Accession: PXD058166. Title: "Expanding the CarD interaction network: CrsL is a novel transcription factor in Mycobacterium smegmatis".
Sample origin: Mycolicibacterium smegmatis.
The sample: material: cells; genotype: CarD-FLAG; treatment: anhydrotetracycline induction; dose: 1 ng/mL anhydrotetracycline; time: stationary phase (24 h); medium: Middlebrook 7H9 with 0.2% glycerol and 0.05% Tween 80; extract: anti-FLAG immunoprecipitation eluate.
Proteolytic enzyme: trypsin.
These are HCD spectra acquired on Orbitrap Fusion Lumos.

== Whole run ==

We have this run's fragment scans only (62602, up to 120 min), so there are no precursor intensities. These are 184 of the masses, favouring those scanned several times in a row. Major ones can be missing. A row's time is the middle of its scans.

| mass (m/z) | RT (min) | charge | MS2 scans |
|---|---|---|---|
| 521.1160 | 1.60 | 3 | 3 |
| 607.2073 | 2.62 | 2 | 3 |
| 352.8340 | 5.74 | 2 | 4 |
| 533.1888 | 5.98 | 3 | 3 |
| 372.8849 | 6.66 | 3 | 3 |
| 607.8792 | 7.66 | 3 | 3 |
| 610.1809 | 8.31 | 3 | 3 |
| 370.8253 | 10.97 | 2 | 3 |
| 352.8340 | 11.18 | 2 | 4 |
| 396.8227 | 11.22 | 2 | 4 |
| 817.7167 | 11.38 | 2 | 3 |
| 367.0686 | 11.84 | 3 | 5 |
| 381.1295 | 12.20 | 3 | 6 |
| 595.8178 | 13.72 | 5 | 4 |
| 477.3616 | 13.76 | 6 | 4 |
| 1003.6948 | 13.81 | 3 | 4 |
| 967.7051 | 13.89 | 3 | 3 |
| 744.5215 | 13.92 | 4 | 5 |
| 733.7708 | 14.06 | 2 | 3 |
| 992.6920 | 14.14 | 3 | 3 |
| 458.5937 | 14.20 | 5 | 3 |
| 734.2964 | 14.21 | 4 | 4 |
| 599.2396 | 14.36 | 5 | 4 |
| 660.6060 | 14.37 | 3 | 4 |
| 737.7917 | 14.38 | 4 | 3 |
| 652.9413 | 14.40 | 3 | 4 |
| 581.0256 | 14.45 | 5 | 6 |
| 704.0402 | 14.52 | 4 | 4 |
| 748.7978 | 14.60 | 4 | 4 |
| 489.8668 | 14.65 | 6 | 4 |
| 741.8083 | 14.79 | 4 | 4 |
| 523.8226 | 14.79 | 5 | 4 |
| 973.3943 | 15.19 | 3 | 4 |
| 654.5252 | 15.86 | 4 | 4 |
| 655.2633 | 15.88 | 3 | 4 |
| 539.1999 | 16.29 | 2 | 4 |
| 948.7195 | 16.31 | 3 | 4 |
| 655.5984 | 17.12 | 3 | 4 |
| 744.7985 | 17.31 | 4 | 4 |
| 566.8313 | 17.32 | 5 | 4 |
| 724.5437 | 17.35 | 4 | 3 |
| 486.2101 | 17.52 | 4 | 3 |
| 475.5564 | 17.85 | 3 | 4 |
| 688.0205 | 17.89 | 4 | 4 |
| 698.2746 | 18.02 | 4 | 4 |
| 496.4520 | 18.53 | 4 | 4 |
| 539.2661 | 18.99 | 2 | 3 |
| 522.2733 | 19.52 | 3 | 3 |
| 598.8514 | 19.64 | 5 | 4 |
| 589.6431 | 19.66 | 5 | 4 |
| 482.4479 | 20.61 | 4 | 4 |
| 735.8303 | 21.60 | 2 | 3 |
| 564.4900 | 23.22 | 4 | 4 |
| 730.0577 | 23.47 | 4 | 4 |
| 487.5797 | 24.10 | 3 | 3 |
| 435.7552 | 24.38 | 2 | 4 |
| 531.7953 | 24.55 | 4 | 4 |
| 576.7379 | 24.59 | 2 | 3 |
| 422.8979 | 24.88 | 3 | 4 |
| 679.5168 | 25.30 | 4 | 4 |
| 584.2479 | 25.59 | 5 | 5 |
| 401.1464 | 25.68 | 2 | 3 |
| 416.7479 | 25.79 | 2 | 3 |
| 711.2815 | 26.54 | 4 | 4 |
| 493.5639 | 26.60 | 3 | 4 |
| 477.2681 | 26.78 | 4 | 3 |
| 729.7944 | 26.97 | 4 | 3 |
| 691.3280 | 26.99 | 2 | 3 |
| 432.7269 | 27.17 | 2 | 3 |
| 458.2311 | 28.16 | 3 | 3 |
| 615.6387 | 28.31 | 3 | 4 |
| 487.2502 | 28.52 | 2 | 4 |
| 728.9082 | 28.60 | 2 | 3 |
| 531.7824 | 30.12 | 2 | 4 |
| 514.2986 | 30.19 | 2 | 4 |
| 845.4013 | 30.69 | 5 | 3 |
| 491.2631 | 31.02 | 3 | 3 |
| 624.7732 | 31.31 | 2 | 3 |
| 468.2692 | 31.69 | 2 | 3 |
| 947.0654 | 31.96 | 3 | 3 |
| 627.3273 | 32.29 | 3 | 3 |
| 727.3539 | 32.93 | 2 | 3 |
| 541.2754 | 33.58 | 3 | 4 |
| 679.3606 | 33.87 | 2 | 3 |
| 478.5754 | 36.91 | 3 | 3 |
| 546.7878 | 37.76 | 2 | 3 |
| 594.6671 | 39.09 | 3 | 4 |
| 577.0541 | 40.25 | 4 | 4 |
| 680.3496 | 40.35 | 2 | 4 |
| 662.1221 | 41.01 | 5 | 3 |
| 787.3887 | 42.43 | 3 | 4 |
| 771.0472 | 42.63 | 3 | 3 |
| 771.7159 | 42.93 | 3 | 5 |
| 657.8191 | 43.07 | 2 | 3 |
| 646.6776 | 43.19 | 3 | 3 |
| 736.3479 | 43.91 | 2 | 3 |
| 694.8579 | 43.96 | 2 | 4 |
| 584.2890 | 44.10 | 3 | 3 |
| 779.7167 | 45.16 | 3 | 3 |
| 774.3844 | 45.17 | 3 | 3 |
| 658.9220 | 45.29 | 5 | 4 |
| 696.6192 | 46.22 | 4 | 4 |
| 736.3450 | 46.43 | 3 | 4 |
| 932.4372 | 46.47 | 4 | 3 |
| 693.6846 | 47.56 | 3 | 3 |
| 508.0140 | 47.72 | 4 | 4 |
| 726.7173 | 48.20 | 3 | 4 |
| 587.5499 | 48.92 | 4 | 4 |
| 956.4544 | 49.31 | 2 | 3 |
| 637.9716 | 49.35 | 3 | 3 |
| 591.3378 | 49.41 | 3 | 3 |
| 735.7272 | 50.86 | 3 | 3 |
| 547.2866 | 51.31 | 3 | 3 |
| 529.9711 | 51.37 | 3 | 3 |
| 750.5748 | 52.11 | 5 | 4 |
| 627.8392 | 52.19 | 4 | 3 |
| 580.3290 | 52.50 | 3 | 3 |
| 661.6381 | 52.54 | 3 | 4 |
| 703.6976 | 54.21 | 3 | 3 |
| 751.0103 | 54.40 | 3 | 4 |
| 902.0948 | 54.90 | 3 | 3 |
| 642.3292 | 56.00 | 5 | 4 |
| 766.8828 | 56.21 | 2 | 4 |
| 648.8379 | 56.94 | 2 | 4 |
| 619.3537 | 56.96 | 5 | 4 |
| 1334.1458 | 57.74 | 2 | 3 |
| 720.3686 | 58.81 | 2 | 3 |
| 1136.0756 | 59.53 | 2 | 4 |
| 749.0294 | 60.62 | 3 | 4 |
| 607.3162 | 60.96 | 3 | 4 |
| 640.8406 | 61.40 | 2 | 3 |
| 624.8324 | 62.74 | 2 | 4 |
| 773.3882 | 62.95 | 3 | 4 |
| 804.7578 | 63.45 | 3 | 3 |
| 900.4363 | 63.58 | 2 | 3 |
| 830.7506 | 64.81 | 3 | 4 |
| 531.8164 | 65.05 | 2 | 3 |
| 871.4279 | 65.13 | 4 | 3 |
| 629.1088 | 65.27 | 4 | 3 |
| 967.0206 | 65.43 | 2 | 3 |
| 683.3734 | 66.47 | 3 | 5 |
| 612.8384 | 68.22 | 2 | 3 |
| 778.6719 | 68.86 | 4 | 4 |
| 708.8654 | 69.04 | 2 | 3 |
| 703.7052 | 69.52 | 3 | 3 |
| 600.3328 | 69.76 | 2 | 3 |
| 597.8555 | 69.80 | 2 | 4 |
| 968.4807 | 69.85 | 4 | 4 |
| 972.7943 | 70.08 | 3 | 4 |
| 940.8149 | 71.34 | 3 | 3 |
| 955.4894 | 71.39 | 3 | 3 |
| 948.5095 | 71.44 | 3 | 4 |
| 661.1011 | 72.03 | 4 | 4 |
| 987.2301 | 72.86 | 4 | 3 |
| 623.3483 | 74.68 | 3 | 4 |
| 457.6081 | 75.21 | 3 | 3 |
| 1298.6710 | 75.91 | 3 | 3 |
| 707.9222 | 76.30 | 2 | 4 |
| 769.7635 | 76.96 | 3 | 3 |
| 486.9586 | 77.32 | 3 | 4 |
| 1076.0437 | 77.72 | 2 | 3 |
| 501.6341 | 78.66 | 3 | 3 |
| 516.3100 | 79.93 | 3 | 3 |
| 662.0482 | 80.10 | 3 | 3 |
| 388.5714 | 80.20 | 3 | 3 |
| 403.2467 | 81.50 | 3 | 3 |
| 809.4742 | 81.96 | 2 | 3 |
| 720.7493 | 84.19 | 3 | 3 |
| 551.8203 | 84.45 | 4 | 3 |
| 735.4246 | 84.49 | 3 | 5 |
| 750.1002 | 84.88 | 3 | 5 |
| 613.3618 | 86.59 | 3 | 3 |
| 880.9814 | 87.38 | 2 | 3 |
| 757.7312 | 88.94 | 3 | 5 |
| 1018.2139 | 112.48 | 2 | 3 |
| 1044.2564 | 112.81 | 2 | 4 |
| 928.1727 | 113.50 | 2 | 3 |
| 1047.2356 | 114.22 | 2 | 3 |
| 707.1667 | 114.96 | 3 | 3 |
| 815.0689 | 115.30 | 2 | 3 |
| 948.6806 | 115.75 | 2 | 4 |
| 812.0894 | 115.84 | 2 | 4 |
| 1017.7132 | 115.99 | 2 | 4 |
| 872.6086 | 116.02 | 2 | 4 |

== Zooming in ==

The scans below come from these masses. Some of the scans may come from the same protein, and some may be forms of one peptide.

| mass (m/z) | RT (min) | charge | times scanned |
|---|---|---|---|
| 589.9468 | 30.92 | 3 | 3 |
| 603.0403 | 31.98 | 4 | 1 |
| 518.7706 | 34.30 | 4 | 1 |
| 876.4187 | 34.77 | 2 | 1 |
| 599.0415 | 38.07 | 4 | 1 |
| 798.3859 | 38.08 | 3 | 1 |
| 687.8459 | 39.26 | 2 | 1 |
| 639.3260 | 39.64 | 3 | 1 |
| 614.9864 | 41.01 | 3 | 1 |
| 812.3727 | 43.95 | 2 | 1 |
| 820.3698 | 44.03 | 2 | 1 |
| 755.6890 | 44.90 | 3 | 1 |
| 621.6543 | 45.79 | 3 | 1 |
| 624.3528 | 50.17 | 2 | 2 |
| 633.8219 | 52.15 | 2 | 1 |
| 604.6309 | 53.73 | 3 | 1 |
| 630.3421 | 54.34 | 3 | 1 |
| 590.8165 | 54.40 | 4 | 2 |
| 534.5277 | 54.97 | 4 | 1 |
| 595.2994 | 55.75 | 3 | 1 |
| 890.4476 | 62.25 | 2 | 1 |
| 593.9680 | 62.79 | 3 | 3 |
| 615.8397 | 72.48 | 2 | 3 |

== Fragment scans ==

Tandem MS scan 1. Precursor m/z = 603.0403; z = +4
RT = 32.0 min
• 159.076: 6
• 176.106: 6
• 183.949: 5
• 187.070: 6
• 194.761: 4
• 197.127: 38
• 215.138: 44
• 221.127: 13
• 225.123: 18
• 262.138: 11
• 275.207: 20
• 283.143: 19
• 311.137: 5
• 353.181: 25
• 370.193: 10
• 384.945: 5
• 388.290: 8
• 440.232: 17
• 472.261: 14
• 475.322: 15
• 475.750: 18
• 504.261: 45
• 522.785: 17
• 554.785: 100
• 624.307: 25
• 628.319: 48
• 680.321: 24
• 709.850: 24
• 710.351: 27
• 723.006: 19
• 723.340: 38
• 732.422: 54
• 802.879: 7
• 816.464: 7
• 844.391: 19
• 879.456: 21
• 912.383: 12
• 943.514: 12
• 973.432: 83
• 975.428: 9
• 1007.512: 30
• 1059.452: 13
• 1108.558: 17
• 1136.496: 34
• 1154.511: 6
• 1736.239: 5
Putative IDs: {"ELQDRYGEYFTGAM[Oxidation]GAESIKK": "99%"}
Assigned peaks:
- 159.076: internal TG
- 187.070: internal GE
- 215.138: a2
- 225.123: b2-H2O
- 275.207: y2
- 283.143: internal YF-CO
- 311.137: internal YF
- 353.181: b3-H2O
- 370.193: y11³⁺
- 388.290: y3
- 440.232: y8²⁺
- 472.261: y10-CH4SO²⁺
- 475.322: y4
- 475.750: y9²⁺
- 504.261: y10²⁺
- 522.785: y11-CH4SO²⁺
- 554.785: y11²⁺
- 624.307: b5-H2O
- 628.319: y12²⁺
- 680.321: y18³⁺
- 709.850: y13²⁺
- 710.351: y13²⁺ M+1
- 723.006: y19³⁺
- 723.340: y19³⁺ M+1
- 732.422: y7
- 802.879: y15²⁺
- 844.391: b7-H2O
- 879.456: y8
- 943.514: y10-CH4SO
- 973.432: b8-H2O
- 1007.512: y10
- 1059.452: b19-NH3²⁺
- 1108.558: y11
- 1136.496: b9-H2O
- 1154.511: b9

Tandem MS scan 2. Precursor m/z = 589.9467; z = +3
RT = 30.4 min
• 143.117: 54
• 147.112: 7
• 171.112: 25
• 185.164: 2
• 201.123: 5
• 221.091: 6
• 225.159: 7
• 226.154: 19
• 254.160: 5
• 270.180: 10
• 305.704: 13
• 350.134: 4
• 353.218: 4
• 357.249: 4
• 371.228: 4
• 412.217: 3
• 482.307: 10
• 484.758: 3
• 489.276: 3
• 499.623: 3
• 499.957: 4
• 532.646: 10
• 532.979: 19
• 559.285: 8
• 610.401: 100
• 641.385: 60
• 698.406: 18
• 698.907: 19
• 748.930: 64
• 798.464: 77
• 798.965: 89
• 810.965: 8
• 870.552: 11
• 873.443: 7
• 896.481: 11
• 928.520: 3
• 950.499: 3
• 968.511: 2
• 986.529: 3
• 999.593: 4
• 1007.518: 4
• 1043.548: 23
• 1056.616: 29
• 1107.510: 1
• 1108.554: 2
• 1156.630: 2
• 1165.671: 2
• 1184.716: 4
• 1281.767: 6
Putative IDs: {"YGEYFTGAM[Oxidation]GAESIKK": "90%"}
Assigned peaks:
- 147.112: y1
- 221.091: b2
- 350.134: b3
- 950.499: y9
- 1007.518: y10
- 1108.554: y11
Another precursor seems to contribute: GLVTNPKGEFIPRPIK (3+, m/z 589.35): b2 171.112, b3 270.180, y3 357.249, b4 371.228, y5 610.401, y7 870.552, b9 896.481, y8 999.593, b10 1043.548, y9 1056.616, b11 1156.630, y10 1184.716, y11 1281.767

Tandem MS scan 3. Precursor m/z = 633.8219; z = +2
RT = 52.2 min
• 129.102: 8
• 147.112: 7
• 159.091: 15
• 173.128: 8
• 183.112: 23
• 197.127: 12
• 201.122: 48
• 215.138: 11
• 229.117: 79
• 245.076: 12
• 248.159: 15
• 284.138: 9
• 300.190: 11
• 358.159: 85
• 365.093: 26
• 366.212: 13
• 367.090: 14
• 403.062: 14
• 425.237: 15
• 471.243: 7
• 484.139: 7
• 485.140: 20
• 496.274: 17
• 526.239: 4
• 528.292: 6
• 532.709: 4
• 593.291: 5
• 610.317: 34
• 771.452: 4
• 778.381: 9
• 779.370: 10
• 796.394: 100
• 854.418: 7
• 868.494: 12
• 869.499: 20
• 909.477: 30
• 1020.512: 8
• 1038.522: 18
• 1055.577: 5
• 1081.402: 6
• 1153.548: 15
Putative IDs: {"LDEIWNTFTK": "99%"}
Assigned peaks:
- 129.102: y1-H2O
- 147.112: y1
- 159.091: immonium W
- 201.122: a2
- 229.117: b2
- 245.076: internal DE
- 248.159: y2
- 358.159: b3
- 471.243: b4
- 496.274: y4
- 593.291: y5-NH3
- 610.317: y5
- 778.381: y6-H2O
- 779.370: y6-NH3
- 796.394: y6
- 909.477: y7
- 1020.512: y8-H2O
- 1038.522: y8
- 1153.548: y9

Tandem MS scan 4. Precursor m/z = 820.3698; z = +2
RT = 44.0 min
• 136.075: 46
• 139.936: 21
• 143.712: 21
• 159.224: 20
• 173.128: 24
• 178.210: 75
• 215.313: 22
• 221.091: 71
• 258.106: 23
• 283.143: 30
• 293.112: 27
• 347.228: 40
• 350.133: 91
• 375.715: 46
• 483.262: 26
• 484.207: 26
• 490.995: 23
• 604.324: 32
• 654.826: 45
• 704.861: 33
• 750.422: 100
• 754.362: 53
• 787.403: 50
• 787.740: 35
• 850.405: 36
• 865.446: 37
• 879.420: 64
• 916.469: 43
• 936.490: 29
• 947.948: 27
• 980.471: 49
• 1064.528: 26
Relative to scan 2, this peptide measures about 128.09 Da lighter. Shared peaks include that scan's b2 and b3. Moved by the same mass: scan 2's y10 to 879.420 (y9 here), y11 to 980.471 (y10 here).
Putative IDs: {"YGEYFTGAM[Oxidation]GAESIK": "90%"}
Assigned peaks:
- 136.075: immonium Y
- 221.091: b2
- 258.106: internal GAE
- 347.228: y3
- 350.133: b3
- 604.324: y6
- 879.420: y9
- 916.469: y10-CH4SO
- 980.471: y10

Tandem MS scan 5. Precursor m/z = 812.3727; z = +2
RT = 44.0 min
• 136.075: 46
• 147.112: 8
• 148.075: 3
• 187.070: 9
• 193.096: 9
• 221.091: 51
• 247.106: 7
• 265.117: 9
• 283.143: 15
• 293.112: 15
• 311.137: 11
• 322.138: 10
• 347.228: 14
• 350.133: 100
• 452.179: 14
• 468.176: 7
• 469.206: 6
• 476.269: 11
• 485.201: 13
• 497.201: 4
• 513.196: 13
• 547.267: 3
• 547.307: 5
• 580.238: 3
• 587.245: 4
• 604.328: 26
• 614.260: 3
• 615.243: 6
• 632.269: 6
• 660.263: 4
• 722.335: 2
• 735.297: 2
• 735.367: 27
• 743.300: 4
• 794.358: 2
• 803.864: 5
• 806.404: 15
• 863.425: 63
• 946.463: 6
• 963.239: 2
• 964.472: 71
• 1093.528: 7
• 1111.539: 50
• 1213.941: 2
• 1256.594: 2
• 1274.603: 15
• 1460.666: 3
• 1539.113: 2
Relative to scan 4, the neutral mass is about 15.99 Da lighter. Recurring here: scan 4's b2, b3, y3 and y6. Shifted by that mass: scan 4's y9 to 863.425, y10 to 964.472.
Putative IDs: {"YGEYFTGAMGAESIK": "99%"}
Assigned peaks:
- 136.075: immonium Y
- 147.112: y1
- 187.070: internal GE
- 193.096: a2
- 221.091: b2
- 265.117: internal EY-CO
- 283.143: internal YF-CO
- 293.112: internal EY
- 311.137: internal YF
- 322.138: a3
- 347.228: y3
- 350.133: b3
- 469.206: internal YFTG
- 476.269: y4
- 485.201: a4
- 497.201: internal GEYF
- 513.196: b4
- 547.267: y11-H2O²⁺
- 547.307: y5
- 604.328: y6
- 632.269: a5
- 660.263: b5
- 735.367: y7
- 743.300: b6-H2O
- 806.404: y8
- 863.425: y9
- 946.463: y10-H2O
- 964.472: y10
- 1093.528: y11-H2O
- 1111.539: y11
- 1256.594: y12-H2O
- 1274.603: y12
- 1460.666: y14

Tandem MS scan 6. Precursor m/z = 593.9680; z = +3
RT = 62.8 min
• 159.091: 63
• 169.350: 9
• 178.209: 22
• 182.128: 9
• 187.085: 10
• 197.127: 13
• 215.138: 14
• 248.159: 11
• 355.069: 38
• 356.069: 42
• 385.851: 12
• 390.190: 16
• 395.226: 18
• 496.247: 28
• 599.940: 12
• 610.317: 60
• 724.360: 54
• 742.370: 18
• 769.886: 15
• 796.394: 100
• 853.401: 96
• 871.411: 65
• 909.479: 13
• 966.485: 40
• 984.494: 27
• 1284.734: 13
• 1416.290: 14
Against scan 3, the neutral mass is about 513.25 Da heavier. Shared peaks include scan 3's y2, y5, y6 and y7. Shifted by that mass: scan 3's b2 to 742.370 (b6 here), b3 to 871.411 (b7 here), b4 to 984.494 (b8 here).
Putative IDs: {"ELDRLDEIWNTFTK": "90%"}
Assigned peaks:
- 159.091: immonium W
- 215.138: a2
- 248.159: y2
- 390.190: y6-NH3²⁺
- 395.226: y3
- 496.247: b4-H2O
- 610.317: y5
- 724.360: b6-H2O
- 742.370: b6
- 796.394: y6
- 853.401: b7-H2O
- 871.411: b7
- 909.479: y7
- 966.485: b8-H2O
- 984.494: b8

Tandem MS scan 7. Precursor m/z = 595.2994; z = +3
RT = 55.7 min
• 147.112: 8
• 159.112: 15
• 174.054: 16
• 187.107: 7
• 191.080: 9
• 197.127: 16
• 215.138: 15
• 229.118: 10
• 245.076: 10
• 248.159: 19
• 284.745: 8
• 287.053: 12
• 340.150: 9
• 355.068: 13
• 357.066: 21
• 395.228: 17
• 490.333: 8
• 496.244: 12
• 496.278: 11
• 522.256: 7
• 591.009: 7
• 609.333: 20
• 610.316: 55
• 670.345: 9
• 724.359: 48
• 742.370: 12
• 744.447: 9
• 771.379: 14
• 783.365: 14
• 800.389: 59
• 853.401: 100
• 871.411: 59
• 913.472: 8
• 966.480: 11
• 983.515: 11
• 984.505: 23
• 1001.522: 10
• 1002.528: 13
Compared with scan 6, the neutral mass is about 3.99 Da heavier. Recurring here: scan 6's b6, b7, y2, y3 and y5. Moved by the same mass: that scan's y6 to 800.389, y7 to 913.472.
Putative IDs: {"ELDRLDEIW[Trp->Kynurenin]NTFTK": "90%"}
Assigned peaks:
- 147.112: y1
- 215.138: a2
- 229.118: internal LD
- 245.076: internal DE
- 248.159: y2
- 340.150: b3-H2O
- 395.228: y3
- 496.244: b4-H2O
- 496.278: y4
- 609.333: b5-H2O
- 610.316: y5
- 724.359: b6-H2O
- 742.370: b6
- 771.379: y12²⁺
- 783.365: y6-NH3
- 800.389: y6
- 853.401: b7-H2O
- 871.411: b7
- 913.472: y7
- 966.480: b8-H2O

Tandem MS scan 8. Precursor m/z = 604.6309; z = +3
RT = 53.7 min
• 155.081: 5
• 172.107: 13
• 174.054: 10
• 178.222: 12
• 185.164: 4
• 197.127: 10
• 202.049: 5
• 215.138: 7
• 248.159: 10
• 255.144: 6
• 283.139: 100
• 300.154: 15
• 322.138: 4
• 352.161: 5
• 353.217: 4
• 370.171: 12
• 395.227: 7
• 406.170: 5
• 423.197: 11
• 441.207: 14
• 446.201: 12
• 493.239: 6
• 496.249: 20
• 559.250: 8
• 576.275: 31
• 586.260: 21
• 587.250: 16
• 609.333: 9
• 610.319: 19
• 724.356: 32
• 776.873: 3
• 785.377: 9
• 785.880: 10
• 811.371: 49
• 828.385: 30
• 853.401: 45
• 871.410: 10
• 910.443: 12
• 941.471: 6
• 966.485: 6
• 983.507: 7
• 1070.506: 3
Compared with scan 6, the neutral mass is about 31.99 Da heavier. The peaks in common include that scan's b7, y2, y3 and y5. Moved by the same mass: that scan's y6 to 828.385, y7 to 941.471.
Putative IDs: {"ELDRLDEIW[Dioxidation]NTFTK": "90%"}
Assigned peaks:
- 215.138: a2
- 248.159: y2
- 395.227: y3
- 446.201: internal IW[Dioxidation]N
- 496.249: b4-H2O
- 609.333: b5-H2O
- 610.319: y5
- 724.356: b6-H2O
- 785.377: y12²⁺
- 785.880: y12²⁺ M+1
- 828.385: y6
- 853.401: b7-H2O
- 871.410: b7
- 941.471: y7
- 966.485: b8-H2O
- 1070.506: y8

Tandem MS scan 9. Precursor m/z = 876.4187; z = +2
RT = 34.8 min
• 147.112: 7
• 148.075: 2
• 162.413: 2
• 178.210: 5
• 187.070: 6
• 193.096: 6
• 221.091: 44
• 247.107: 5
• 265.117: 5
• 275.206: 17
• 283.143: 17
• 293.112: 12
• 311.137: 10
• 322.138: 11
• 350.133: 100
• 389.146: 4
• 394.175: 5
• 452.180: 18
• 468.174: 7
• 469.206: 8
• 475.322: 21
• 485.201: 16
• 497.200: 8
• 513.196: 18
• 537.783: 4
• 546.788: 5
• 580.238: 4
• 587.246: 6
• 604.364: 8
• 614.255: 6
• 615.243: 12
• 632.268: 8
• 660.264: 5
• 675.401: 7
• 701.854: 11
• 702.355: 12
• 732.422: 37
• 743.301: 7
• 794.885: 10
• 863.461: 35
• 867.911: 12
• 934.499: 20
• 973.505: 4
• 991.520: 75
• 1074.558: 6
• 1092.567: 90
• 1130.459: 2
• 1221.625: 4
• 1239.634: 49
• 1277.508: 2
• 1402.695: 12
Compared with scan 2, the neutral mass is about 16.00 Da lighter. Recurring here: scan 2's b2, b3 and y1. Moved by the same mass: scan 2's y9 to 934.499, y10 to 991.520, y11 to 1092.567.
Putative IDs: {"YGEYFTGAMGAESIKK": "99%"}
Assigned peaks:
- 147.112: y1
- 187.070: internal GE
- 193.096: a2
- 221.091: b2
- 265.117: internal EY-CO
- 275.206: y2
- 283.143: internal YF-CO
- 293.112: internal EY
- 311.137: internal YF
- 322.138: a3
- 350.133: b3
- 389.146: internal MGAE
- 469.206: internal YFTG
- 475.322: y4
- 485.201: a4
- 497.200: internal GEYF
- 513.196: b4
- 537.783: y11-H2O²⁺
- 546.788: y11²⁺
- 604.364: y5
- 632.268: a5
- 660.264: b5
- 675.401: y6
- 701.854: y13²⁺
- 702.355: y13²⁺ M+1
- 732.422: y7
- 743.301: b6-H2O
- 794.885: y15²⁺
- 863.461: y8
- 867.911: prec-NH3²⁺
- 934.499: y9
- 973.505: y10-H2O
- 991.520: y10
- 1074.558: y11-H2O
- 1092.567: y11
- 1130.459: b11-H2O
- 1221.625: y12-H2O
- 1239.634: y12
- 1277.508: b12
- 1402.695: y13

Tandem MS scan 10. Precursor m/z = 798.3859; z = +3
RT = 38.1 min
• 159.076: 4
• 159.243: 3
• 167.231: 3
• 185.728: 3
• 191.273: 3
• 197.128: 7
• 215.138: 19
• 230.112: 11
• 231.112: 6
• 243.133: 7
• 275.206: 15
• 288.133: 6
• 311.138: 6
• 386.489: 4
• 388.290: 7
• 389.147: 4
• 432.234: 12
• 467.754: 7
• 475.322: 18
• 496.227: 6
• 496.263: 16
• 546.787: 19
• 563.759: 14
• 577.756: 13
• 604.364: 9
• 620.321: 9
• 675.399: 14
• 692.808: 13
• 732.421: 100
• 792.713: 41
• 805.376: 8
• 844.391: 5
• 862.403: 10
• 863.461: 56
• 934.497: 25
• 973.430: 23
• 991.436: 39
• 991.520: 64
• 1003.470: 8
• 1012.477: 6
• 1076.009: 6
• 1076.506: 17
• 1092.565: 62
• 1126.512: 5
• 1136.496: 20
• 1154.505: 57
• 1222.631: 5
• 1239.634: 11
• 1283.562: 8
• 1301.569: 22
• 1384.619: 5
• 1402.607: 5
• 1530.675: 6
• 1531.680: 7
Against scan 1, the neutral mass is about 16.00 Da lighter. Recurring here: that scan's b9, y2, y3, y4 and y7. Moved by the same mass, divided by the ion's charge: scan 1's y8 to 863.461, y8²⁺ to 432.234, y9²⁺ to 467.754, y10 to 991.520, y10²⁺ to 496.263.
Putative IDs: {"ELQDRYGEYFTGAMGAESIKK": "99%"}
Assigned peaks:
- 159.076: internal TG
- 215.138: a2
- 230.112: internal TGA
- 243.133: b2
- 275.206: y2
- 311.138: internal YF
- 388.290: y3
- 389.147: internal MGAE
- 432.234: y8²⁺
- 467.754: y9²⁺
- 475.322: y4
- 496.227: b8²⁺
- 496.263: y10²⁺
- 546.787: y11²⁺
- 577.756: b9²⁺
- 604.364: y5
- 620.321: y12²⁺
- 675.399: y6
- 692.808: b11-H2O²⁺
- 732.421: y7
- 792.713: prec-NH3³⁺
- 805.376: b6
- 844.391: b7-H2O
- 862.403: b7
- 863.461: y8
- 934.497: y9
- 973.430: b8-H2O
- 991.436: b8
- 991.520: y10
- 1003.470: y18-NH3²⁺
- 1076.009: y19²⁺
- 1092.565: y11
- 1126.512: a9
- 1136.496: b9-H2O
- 1154.505: b9
- 1239.634: y12
- 1283.562: b10-H2O
- 1301.569: b10
- 1384.619: b11-H2O
- 1530.675: b13
- 1531.680: b13 M+1

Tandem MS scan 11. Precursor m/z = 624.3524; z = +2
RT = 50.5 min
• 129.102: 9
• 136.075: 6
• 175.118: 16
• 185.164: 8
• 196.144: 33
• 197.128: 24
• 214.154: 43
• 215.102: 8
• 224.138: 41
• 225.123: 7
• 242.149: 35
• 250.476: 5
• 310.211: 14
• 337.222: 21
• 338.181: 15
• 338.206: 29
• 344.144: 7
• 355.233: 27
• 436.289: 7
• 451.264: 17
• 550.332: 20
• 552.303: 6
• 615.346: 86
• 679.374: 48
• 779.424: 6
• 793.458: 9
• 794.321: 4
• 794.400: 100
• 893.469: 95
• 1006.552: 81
Putative IDs: {"QLIVDEVLYR": "99%"}
Assigned peaks:
- 136.075: immonium Y
- 175.118: y1
- 214.154: a2
- 215.102: internal VD
- 224.138: b2-H2O
- 225.123: b2-NH3
- 242.149: b2
- 337.222: b3-H2O
- 338.181: y2
- 338.206: b3-NH3
- 344.144: internal VDE
- 355.233: b3
- 436.289: b4-H2O
- 451.264: y3
- 550.332: y4
- 552.303: b5-NH3
- 615.346: prec-H2O²⁺
- 679.374: y5
- 779.424: b7-H2O
- 794.400: y6
- 893.469: y7
- 1006.552: y8

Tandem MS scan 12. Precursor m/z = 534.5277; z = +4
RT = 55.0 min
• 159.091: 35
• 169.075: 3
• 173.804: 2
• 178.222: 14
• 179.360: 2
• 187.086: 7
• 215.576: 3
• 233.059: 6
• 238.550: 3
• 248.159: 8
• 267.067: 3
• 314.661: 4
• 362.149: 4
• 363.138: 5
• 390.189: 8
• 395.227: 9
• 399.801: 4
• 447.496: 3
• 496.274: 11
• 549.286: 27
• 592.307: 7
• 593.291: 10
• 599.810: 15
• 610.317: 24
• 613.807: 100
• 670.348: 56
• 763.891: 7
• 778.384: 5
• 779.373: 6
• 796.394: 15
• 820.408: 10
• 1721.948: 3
Relative to scan 6, this peptide measures about 355.20 Da heavier. Recurring here: that scan's y2, y3, y5 and y6.
Putative IDs: {"AQRELDRLDEIWNTFTK": "90%"}
Assigned peaks:
- 159.091: immonium W
- 248.159: y2
- 390.189: y6-NH3²⁺
- 395.227: y3
- 496.274: y4
- 549.286: b9²⁺
- 592.307: y5-H2O
- 593.291: y5-NH3
- 610.317: y5
- 613.807: b10²⁺
- 670.348: b11²⁺
- 778.384: y6-H2O
- 779.373: y6-NH3
- 796.394: y6
- 820.408: b13²⁺

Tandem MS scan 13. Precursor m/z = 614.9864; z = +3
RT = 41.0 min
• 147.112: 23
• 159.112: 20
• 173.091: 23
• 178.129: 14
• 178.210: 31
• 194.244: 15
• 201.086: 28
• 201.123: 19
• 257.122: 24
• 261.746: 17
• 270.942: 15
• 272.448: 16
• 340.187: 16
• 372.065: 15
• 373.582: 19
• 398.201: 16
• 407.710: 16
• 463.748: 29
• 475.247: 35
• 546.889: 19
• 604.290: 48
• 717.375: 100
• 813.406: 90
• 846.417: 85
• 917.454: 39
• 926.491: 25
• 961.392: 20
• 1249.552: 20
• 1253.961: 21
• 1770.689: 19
Putative IDs: {"[Carbamidomethyl]-AQKLEADLAELEAEGAK": "65%"}
Assigned peaks:
- 147.112: y1
- 173.091: internal EA-CO
- 201.086: internal EA
- 201.123: y2-NH3
- 257.122: b2
- 398.201: b7-H2O²⁺
- 463.748: b8²⁺
- 475.247: y5
- 604.290: y6
- 717.375: y7
- 813.406: b7
- 846.417: y8
- 917.454: y9
- 926.491: b8

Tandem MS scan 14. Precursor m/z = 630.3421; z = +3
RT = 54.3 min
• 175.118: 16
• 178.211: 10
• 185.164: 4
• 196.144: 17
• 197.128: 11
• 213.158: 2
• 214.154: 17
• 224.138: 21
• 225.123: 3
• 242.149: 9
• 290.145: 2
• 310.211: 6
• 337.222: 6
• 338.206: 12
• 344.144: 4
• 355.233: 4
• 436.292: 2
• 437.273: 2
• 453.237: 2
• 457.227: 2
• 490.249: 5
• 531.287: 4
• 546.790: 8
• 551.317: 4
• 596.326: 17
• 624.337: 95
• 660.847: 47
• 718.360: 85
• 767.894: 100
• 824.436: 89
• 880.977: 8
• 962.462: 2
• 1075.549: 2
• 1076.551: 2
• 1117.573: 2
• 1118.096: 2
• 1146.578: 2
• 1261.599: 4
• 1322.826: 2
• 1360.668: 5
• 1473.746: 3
Against scan 11, this peptide measures about 641.31 Da heavier. Recurring here: that scan's b2, b3 and y1.
Putative IDs: {"QLIVDEVLYRELQDR": "99%"}
Assigned peaks:
- 175.118: y1
- 185.164: internal IV-CO
- 213.158: internal IV
- 214.154: a2
- 224.138: b2-H2O
- 225.123: b2-NH3
- 242.149: b2
- 290.145: y2
- 337.222: b3-H2O
- 338.206: b3-NH3
- 344.144: internal VDE
- 355.233: b3
- 436.292: b4-H2O
- 437.273: b4-NH3
- 457.227: internal IVDE
- 490.249: y7²⁺
- 531.287: y4
- 546.790: y8²⁺
- 551.317: b5-H2O
- 596.326: y9²⁺
- 624.337: prec-H2O³⁺
- 660.847: y10²⁺
- 718.360: y11²⁺
- 767.894: y12²⁺
- 824.436: y13²⁺
- 880.977: y14²⁺
- 962.462: y7-NH3
- 1075.549: y8-NH3
- 1076.551: y8-NH3 M+1

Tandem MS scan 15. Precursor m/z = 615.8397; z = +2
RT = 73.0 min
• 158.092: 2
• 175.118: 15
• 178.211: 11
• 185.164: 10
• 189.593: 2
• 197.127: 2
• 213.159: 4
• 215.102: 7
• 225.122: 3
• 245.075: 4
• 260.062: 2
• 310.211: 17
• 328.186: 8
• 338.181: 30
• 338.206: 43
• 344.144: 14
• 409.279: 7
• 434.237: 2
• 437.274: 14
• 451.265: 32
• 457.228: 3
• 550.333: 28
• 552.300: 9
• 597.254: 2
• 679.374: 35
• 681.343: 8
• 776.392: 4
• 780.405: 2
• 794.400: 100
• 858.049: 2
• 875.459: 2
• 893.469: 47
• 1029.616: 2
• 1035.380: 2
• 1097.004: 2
Compared with scan 11, this peptide measures about 17.03 Da lighter. Shared peaks include scan 11's y1, y2, y3, y4, y5, y6 and y7. Shifted by that mass: that scan's b2 to 225.122, b3 to 338.206.
Putative IDs: {"[Gln->pyro-Glu]-QLIVDEVLYR": "99%"}
Assigned peaks:
- 158.092: y1-NH3
- 175.118: y1
- 185.164: internal IV-CO
- 197.127: a2
- 213.159: internal IV
- 215.102: internal VD
- 225.122: b2
- 245.075: internal DE
- 310.211: a3
- 328.186: internal IVD
- 338.181: y2
- 338.206: b3
- 344.144: internal VDE
- 409.279: a4
- 434.237: y3-NH3
- 437.274: b4
- 451.265: y3
- 457.228: internal IVDE
- 550.333: y4
- 552.300: b5
- 679.374: y5
- 681.343: b6
- 776.392: y6-H2O
- 780.405: b7
- 794.400: y6
- 875.459: y7-H2O
- 893.469: y7

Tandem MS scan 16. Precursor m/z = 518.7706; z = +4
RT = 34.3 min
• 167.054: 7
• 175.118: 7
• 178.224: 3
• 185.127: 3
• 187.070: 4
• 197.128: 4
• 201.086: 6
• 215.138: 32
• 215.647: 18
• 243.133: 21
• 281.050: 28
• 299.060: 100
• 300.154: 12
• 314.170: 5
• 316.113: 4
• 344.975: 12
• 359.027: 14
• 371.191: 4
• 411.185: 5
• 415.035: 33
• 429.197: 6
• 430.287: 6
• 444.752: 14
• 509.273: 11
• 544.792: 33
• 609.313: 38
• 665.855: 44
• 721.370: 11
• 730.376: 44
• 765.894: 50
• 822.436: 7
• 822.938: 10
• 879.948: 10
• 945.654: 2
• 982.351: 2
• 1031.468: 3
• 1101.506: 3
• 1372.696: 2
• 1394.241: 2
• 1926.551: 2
Putative IDs: {"LEADLAELEAEGAKSDVRR": "99%"}
Assigned peaks:
- 175.118: y1
- 185.127: internal LA
- 187.070: internal AD
- 201.086: internal EA
- 215.138: a2
- 215.647: y3²⁺
- 243.133: b2
- 300.154: internal ADL
- 314.170: b3
- 316.113: internal EAD
- 371.191: internal ADLA
- 411.185: b4-H2O
- 429.197: b4
- 430.287: y3
- 444.752: y8²⁺
- 509.273: y9²⁺
- 544.792: y10²⁺
- 609.313: y11²⁺
- 665.855: y12²⁺
- 721.370: y13-H2O²⁺
- 730.376: y13²⁺
- 765.894: y14²⁺
- 822.436: y15²⁺
- 822.938: y15²⁺ M+1
- 879.948: y16²⁺

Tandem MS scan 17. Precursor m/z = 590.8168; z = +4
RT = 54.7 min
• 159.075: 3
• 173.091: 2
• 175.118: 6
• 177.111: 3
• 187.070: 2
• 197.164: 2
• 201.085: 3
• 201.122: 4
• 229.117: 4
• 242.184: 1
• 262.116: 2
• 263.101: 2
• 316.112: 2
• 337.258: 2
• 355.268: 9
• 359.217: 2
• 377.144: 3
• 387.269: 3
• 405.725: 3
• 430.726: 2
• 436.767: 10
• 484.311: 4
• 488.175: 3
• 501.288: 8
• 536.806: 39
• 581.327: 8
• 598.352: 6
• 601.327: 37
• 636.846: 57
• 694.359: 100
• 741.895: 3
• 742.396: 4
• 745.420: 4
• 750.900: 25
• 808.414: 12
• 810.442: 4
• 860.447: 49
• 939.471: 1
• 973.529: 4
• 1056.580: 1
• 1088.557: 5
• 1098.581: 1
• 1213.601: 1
Putative IDs: {"KLIENFDIDAEAESLREVIR": "99%"}
Assigned peaks:
- 159.075: internal DA-CO
- 173.091: internal AE-CO
- 175.118: y1
- 187.070: internal DA
- 201.085: internal AE
- 201.122: internal SL
- 229.117: internal DI
- 242.184: b2
- 262.116: internal NF
- 263.101: internal FD
- 316.112: internal DAE
- 337.258: b3-H2O
- 355.268: b3
- 377.144: internal NFD
- 387.269: y3
- 430.726: b7²⁺
- 436.767: y7²⁺
- 484.311: b4
- 501.288: y8²⁺
- 536.806: y9²⁺
- 581.327: b5-NH3
- 598.352: b5
- 601.327: y10²⁺
- 636.846: y11²⁺
- 694.359: y12²⁺
- 741.895: y13-H2O²⁺
- 742.396: y13-H2O²⁺ M+1
- 745.420: b6
- 750.900: y13²⁺
- 808.414: y14²⁺
- 860.447: b7
- 973.529: b8
- 1088.557: b9

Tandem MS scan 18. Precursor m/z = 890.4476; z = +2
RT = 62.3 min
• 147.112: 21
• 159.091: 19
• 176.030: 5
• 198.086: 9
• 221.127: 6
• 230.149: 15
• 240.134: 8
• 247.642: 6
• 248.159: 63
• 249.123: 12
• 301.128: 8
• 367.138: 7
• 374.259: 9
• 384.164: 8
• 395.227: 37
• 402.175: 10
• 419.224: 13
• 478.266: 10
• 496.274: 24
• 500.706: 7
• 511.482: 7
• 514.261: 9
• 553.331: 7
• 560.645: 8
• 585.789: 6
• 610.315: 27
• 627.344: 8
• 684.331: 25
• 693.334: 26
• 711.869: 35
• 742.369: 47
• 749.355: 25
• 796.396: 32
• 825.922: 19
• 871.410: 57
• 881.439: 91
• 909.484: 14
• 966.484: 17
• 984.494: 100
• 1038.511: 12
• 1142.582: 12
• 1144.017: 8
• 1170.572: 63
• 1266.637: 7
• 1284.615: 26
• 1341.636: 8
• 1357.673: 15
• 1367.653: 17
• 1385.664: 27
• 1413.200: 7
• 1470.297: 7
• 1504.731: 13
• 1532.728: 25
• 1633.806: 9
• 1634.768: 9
The same neutral mass as scan 6, at another charge. The peaks in common include that scan's b6, b7, b8, y2, y3, y5, y6 and y7.
Putative IDs: {"ELDRLDEIWNTFTK": "99%"}
Assigned peaks:
- 147.112: y1
- 159.091: immonium W
- 221.127: internal TF-CO
- 230.149: y2-H2O
- 248.159: y2
- 249.123: internal TF
- 301.128: internal WN
- 384.164: internal WNT-H2O
- 395.227: y3
- 402.175: internal WNT
- 478.266: y4-H2O
- 496.274: y4
- 514.261: b4
- 585.789: b9²⁺
- 610.315: y5
- 627.344: b5
- 684.331: b11-H2O²⁺
- 693.334: b11²⁺
- 711.869: y11²⁺
- 742.369: b6
- 796.396: y6
- 825.922: y13²⁺
- 871.410: b7
- 881.439: prec-H2O²⁺
- 909.484: y7
- 966.484: b8-H2O
- 984.494: b8
- 1038.511: y8
- 1142.582: a9
- 1170.572: b9
- 1266.637: y10
- 1284.615: b10
- 1357.673: a11
- 1367.653: b11-H2O
- 1385.664: b11
- 1504.731: a12
- 1532.728: b12

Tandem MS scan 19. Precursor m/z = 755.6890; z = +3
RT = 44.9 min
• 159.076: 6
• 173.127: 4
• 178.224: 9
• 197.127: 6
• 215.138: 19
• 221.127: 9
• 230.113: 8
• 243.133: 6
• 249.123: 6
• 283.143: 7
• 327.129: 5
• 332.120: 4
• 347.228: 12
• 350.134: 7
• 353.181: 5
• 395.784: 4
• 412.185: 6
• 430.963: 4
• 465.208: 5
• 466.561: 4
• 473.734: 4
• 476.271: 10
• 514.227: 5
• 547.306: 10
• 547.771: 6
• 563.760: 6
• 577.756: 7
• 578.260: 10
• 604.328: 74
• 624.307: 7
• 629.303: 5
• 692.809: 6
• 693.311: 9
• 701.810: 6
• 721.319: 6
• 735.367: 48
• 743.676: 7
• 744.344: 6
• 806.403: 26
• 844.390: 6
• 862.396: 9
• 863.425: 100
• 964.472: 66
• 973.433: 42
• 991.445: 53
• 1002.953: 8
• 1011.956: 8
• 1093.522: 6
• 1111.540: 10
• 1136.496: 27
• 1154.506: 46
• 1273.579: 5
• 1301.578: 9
Compared with scan 10, this peptide measures about 128.09 Da lighter. The peaks in common include that scan's b2, b7, b8, b9, b9²⁺ and b10. Shifted by that mass: that scan's y4 to 347.228 (y3 here), y5 to 476.271 (y4 here), y6 to 547.306 (y5 here), y7 to 604.328 (y6 here), y8 to 735.367 (y7 here).
Putative IDs: {"ELQDRYGEYFTGAMGAESIK": "99%"}
Assigned peaks:
- 159.076: internal TG
- 215.138: a2
- 221.127: internal FT-CO
- 230.113: internal TGA
- 243.133: b2
- 249.123: internal FT
- 332.120: internal YGE-H2O
- 347.228: y3
- 350.134: internal YGE
- 353.181: b3-H2O
- 412.185: internal YFT
- 473.734: y10-H2O²⁺
- 476.271: y4
- 547.306: y5
- 577.756: b9²⁺
- 578.260: b9²⁺ M+1
- 604.328: y6
- 624.307: b5-H2O
- 692.809: b11-H2O²⁺
- 693.311: b11-H2O²⁺ M+1
- 701.810: b11²⁺
- 721.319: b12-H2O²⁺
- 735.367: y7
- 806.403: y8
- 844.390: b7-H2O
- 862.396: b7
- 863.425: y9
- 964.472: y10
- 973.433: b8-H2O
- 991.445: b8
- 1002.953: y18-H2O²⁺
- 1011.956: y18²⁺
- 1093.522: y11-H2O
- 1111.540: y11
- 1136.496: b9-H2O
- 1154.506: b9
- 1273.579: a10
- 1301.578: b10

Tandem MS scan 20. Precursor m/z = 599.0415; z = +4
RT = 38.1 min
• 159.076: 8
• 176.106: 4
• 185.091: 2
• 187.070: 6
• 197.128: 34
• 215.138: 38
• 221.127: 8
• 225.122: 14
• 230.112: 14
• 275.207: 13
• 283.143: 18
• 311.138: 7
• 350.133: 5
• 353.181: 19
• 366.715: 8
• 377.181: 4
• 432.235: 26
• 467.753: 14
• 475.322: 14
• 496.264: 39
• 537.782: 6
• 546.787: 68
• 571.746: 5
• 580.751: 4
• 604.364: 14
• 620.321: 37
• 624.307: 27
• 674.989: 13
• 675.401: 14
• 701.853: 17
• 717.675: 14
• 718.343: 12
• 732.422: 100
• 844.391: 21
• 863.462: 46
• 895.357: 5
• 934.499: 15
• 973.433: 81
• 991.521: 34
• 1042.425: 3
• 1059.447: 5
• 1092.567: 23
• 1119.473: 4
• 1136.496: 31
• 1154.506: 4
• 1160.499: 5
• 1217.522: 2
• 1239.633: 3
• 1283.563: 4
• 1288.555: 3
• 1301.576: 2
The same neutral mass as scan 10, in a different charge state and at about the same time. Shared peaks include that scan's y9, y9²⁺, y10, y10²⁺, y11, y11²⁺, y12 and y12²⁺.
Putative IDs: {"ELQDRYGEYFTGAMGAESIKK": "99%"}
Assigned peaks:
- 159.076: internal TG
- 187.070: internal GE
- 215.138: a2
- 225.122: b2-H2O
- 230.112: internal TGA
- 275.207: y2
- 283.143: internal YF-CO
- 311.138: internal YF
- 350.133: internal YGE
- 353.181: b3-H2O
- 366.715: y7²⁺
- 377.181: internal FTGA
- 432.235: y8²⁺
- 467.753: y9²⁺
- 475.322: y4
- 496.264: y10²⁺
- 537.782: y11-H2O²⁺
- 546.787: y11²⁺
- 604.364: y5
- 620.321: y12²⁺
- 624.307: b5-H2O
- 674.989: y18³⁺
- 675.401: y6
- 701.853: y13²⁺
- 717.675: y19³⁺
- 732.422: y7
- 844.391: b7-H2O
- 863.462: y8
- 934.499: y9
- 973.433: b8-H2O
- 991.521: y10
- 1092.567: y11
- 1136.496: b9-H2O
- 1154.506: b9
- 1239.633: y12
- 1283.563: b10-H2O
- 1301.576: b10

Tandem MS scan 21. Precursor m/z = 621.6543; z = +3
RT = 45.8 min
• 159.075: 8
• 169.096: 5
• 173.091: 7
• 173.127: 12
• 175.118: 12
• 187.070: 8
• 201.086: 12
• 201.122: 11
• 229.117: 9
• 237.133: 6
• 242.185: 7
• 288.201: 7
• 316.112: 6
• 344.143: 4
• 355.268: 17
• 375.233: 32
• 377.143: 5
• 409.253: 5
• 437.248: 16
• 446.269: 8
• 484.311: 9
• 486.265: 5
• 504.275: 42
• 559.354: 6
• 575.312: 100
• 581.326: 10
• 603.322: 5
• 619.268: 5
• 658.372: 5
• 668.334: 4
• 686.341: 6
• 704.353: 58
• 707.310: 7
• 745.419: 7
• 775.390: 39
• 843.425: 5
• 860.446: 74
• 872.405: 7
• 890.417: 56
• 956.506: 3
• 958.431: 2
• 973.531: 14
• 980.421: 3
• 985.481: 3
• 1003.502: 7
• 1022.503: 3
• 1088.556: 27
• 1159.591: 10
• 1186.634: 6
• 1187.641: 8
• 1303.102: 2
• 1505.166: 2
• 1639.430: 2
Compared with scan 17, the neutral mass is about 497.30 Da lighter. Recurring here: that scan's b2, b3, b4, b6, b7, b8, b9 and y1.
Putative IDs: {"KLIENFDIDAEAESLR": "99%"}
Assigned peaks:
- 159.075: internal DA-CO
- 173.091: internal AE-CO
- 173.127: internal SL-CO
- 175.118: y1
- 187.070: internal DA
- 201.086: internal AE
- 201.122: internal SL
- 229.117: internal DI
- 242.185: b2
- 288.201: y2
- 316.112: internal DAE
- 344.143: internal DID
- 355.268: b3
- 375.233: y3
- 377.143: internal NFD
- 484.311: b4
- 486.265: y4-H2O
- 504.275: y4
- 575.312: y5
- 581.326: b5-NH3
- 686.341: y6-H2O
- 704.353: y6
- 745.419: b6
- 775.390: y7
- 843.425: b7-NH3
- 860.446: b7
- 872.405: y8-H2O
- 890.417: y8
- 956.506: b8-NH3
- 973.531: b8
- 985.481: y9-H2O
- 1003.502: y9
- 1088.556: b9
- 1159.591: b10

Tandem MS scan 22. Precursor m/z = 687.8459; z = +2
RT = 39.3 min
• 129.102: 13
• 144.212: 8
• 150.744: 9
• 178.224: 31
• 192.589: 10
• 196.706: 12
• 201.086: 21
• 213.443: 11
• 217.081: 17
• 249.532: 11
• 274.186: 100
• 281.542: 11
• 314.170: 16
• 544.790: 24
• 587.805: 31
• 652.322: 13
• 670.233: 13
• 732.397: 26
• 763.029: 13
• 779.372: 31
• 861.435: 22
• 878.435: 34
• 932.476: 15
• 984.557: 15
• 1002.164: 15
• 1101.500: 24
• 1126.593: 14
Putative IDs: {"AELEAEGAKSDVR": "99%"}
Assigned peaks:
- 201.086: b2
- 274.186: y2
- 314.170: b3
- 587.805: y11²⁺
- 652.322: y12²⁺
- 732.397: y7
- 861.435: y8
- 932.476: y9
- 1101.500: b11

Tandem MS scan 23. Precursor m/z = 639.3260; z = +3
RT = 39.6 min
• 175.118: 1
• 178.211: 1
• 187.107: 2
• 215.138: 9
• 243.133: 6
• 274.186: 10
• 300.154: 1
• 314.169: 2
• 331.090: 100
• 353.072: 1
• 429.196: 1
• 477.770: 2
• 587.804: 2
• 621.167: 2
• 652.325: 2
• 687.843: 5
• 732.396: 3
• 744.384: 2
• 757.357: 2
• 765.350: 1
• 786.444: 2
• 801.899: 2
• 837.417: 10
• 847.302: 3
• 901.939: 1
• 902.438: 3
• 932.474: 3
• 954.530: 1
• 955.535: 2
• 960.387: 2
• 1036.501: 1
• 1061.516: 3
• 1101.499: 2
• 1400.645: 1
Relative to scan 16, the neutral mass is about 156.10 Da lighter. Shared peaks include that scan's b2, b3, b4 and y1. Moved by the same mass, divided by the ion's charge: that scan's y3 to 274.186 (y2 here), y12²⁺ to 587.804 (y11²⁺ here), y13²⁺ to 652.325 (y12²⁺ here), y14²⁺ to 687.843 (y13²⁺ here), y15²⁺ to 744.384 (y14²⁺ here).
Putative IDs: {"LEADLAELEAEGAKSDVR": "99%"}
Assigned peaks:
- 175.118: y1
- 215.138: a2
- 243.133: b2
- 274.186: y2
- 300.154: internal ADL
- 314.169: b3
- 429.196: b4
- 587.804: y11²⁺
- 652.325: y12²⁺
- 687.843: y13²⁺
- 732.396: y7
- 744.384: y14²⁺
- 801.899: y15²⁺
- 837.417: y16²⁺
- 901.939: y17²⁺
- 902.438: y17²⁺ M+1
- 932.474: y9
- 1061.516: y10

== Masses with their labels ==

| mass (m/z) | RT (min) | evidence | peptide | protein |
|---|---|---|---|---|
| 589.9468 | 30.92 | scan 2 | YGEYFTGAM[Oxidation]GAESIKK | rpoC |
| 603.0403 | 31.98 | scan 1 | ELQDRYGEYFTGAM[Oxidation]GAESIKK | rpoC |
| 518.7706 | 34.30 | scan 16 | LEADLAELEAEGAKSDVRR | rpoC |
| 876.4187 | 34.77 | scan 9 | YGEYFTGAMGAESIKK | rpoC |
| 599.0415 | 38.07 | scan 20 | ELQDRYGEYFTGAMGAESIKK | rpoC |
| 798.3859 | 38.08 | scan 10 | ELQDRYGEYFTGAMGAESIKK | rpoC |
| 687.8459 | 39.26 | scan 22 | AELEAEGAKSDVR | rpoC |
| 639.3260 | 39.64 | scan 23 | LEADLAELEAEGAKSDVR | rpoC |
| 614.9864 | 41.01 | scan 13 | [Carbamidomethyl]-AQKLEADLAELEAEGAK (uncertain) | rpoC, if the peptide is right |
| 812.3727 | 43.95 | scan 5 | YGEYFTGAMGAESIK | rpoC |
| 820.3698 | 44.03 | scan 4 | YGEYFTGAM[Oxidation]GAESIK | rpoC |
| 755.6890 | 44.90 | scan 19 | ELQDRYGEYFTGAMGAESIK | rpoC |
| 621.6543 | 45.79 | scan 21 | KLIENFDIDAEAESLR | rpoC |
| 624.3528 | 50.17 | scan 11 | QLIVDEVLYR | rpoC |
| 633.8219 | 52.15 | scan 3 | LDEIWNTFTK | rpoC |
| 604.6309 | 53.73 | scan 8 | ELDRLDEIW[Dioxidation]NTFTK | rpoC |
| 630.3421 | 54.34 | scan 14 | QLIVDEVLYRELQDR | rpoC |
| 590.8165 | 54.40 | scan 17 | KLIENFDIDAEAESLREVIR | rpoC |
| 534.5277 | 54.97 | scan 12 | AQRELDRLDEIWNTFTK | rpoC |
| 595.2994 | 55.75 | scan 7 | ELDRLDEIW[Trp->Kynurenin]NTFTK | rpoC |
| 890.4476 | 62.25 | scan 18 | ELDRLDEIWNTFTK | rpoC |
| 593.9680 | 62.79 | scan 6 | ELDRLDEIWNTFTK | rpoC |
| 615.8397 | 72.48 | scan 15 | [Gln->pyro-Glu]-QLIVDEVLYR | rpoC |

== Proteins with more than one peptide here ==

- Scans 1, 2, 3, 4, 5, 6, 7, 8, 9, 10, 11, 12, 14, 15, 16, 17, 18, 19, 20, 21, 22 and 23: 14 peptides of DNA-directed RNA polymerase subunit beta' (rpoC, A0QS66). These scans cover residues 177-195, 212-228 and 233-282 of its 1317 residues. Scan 13 may belong here too.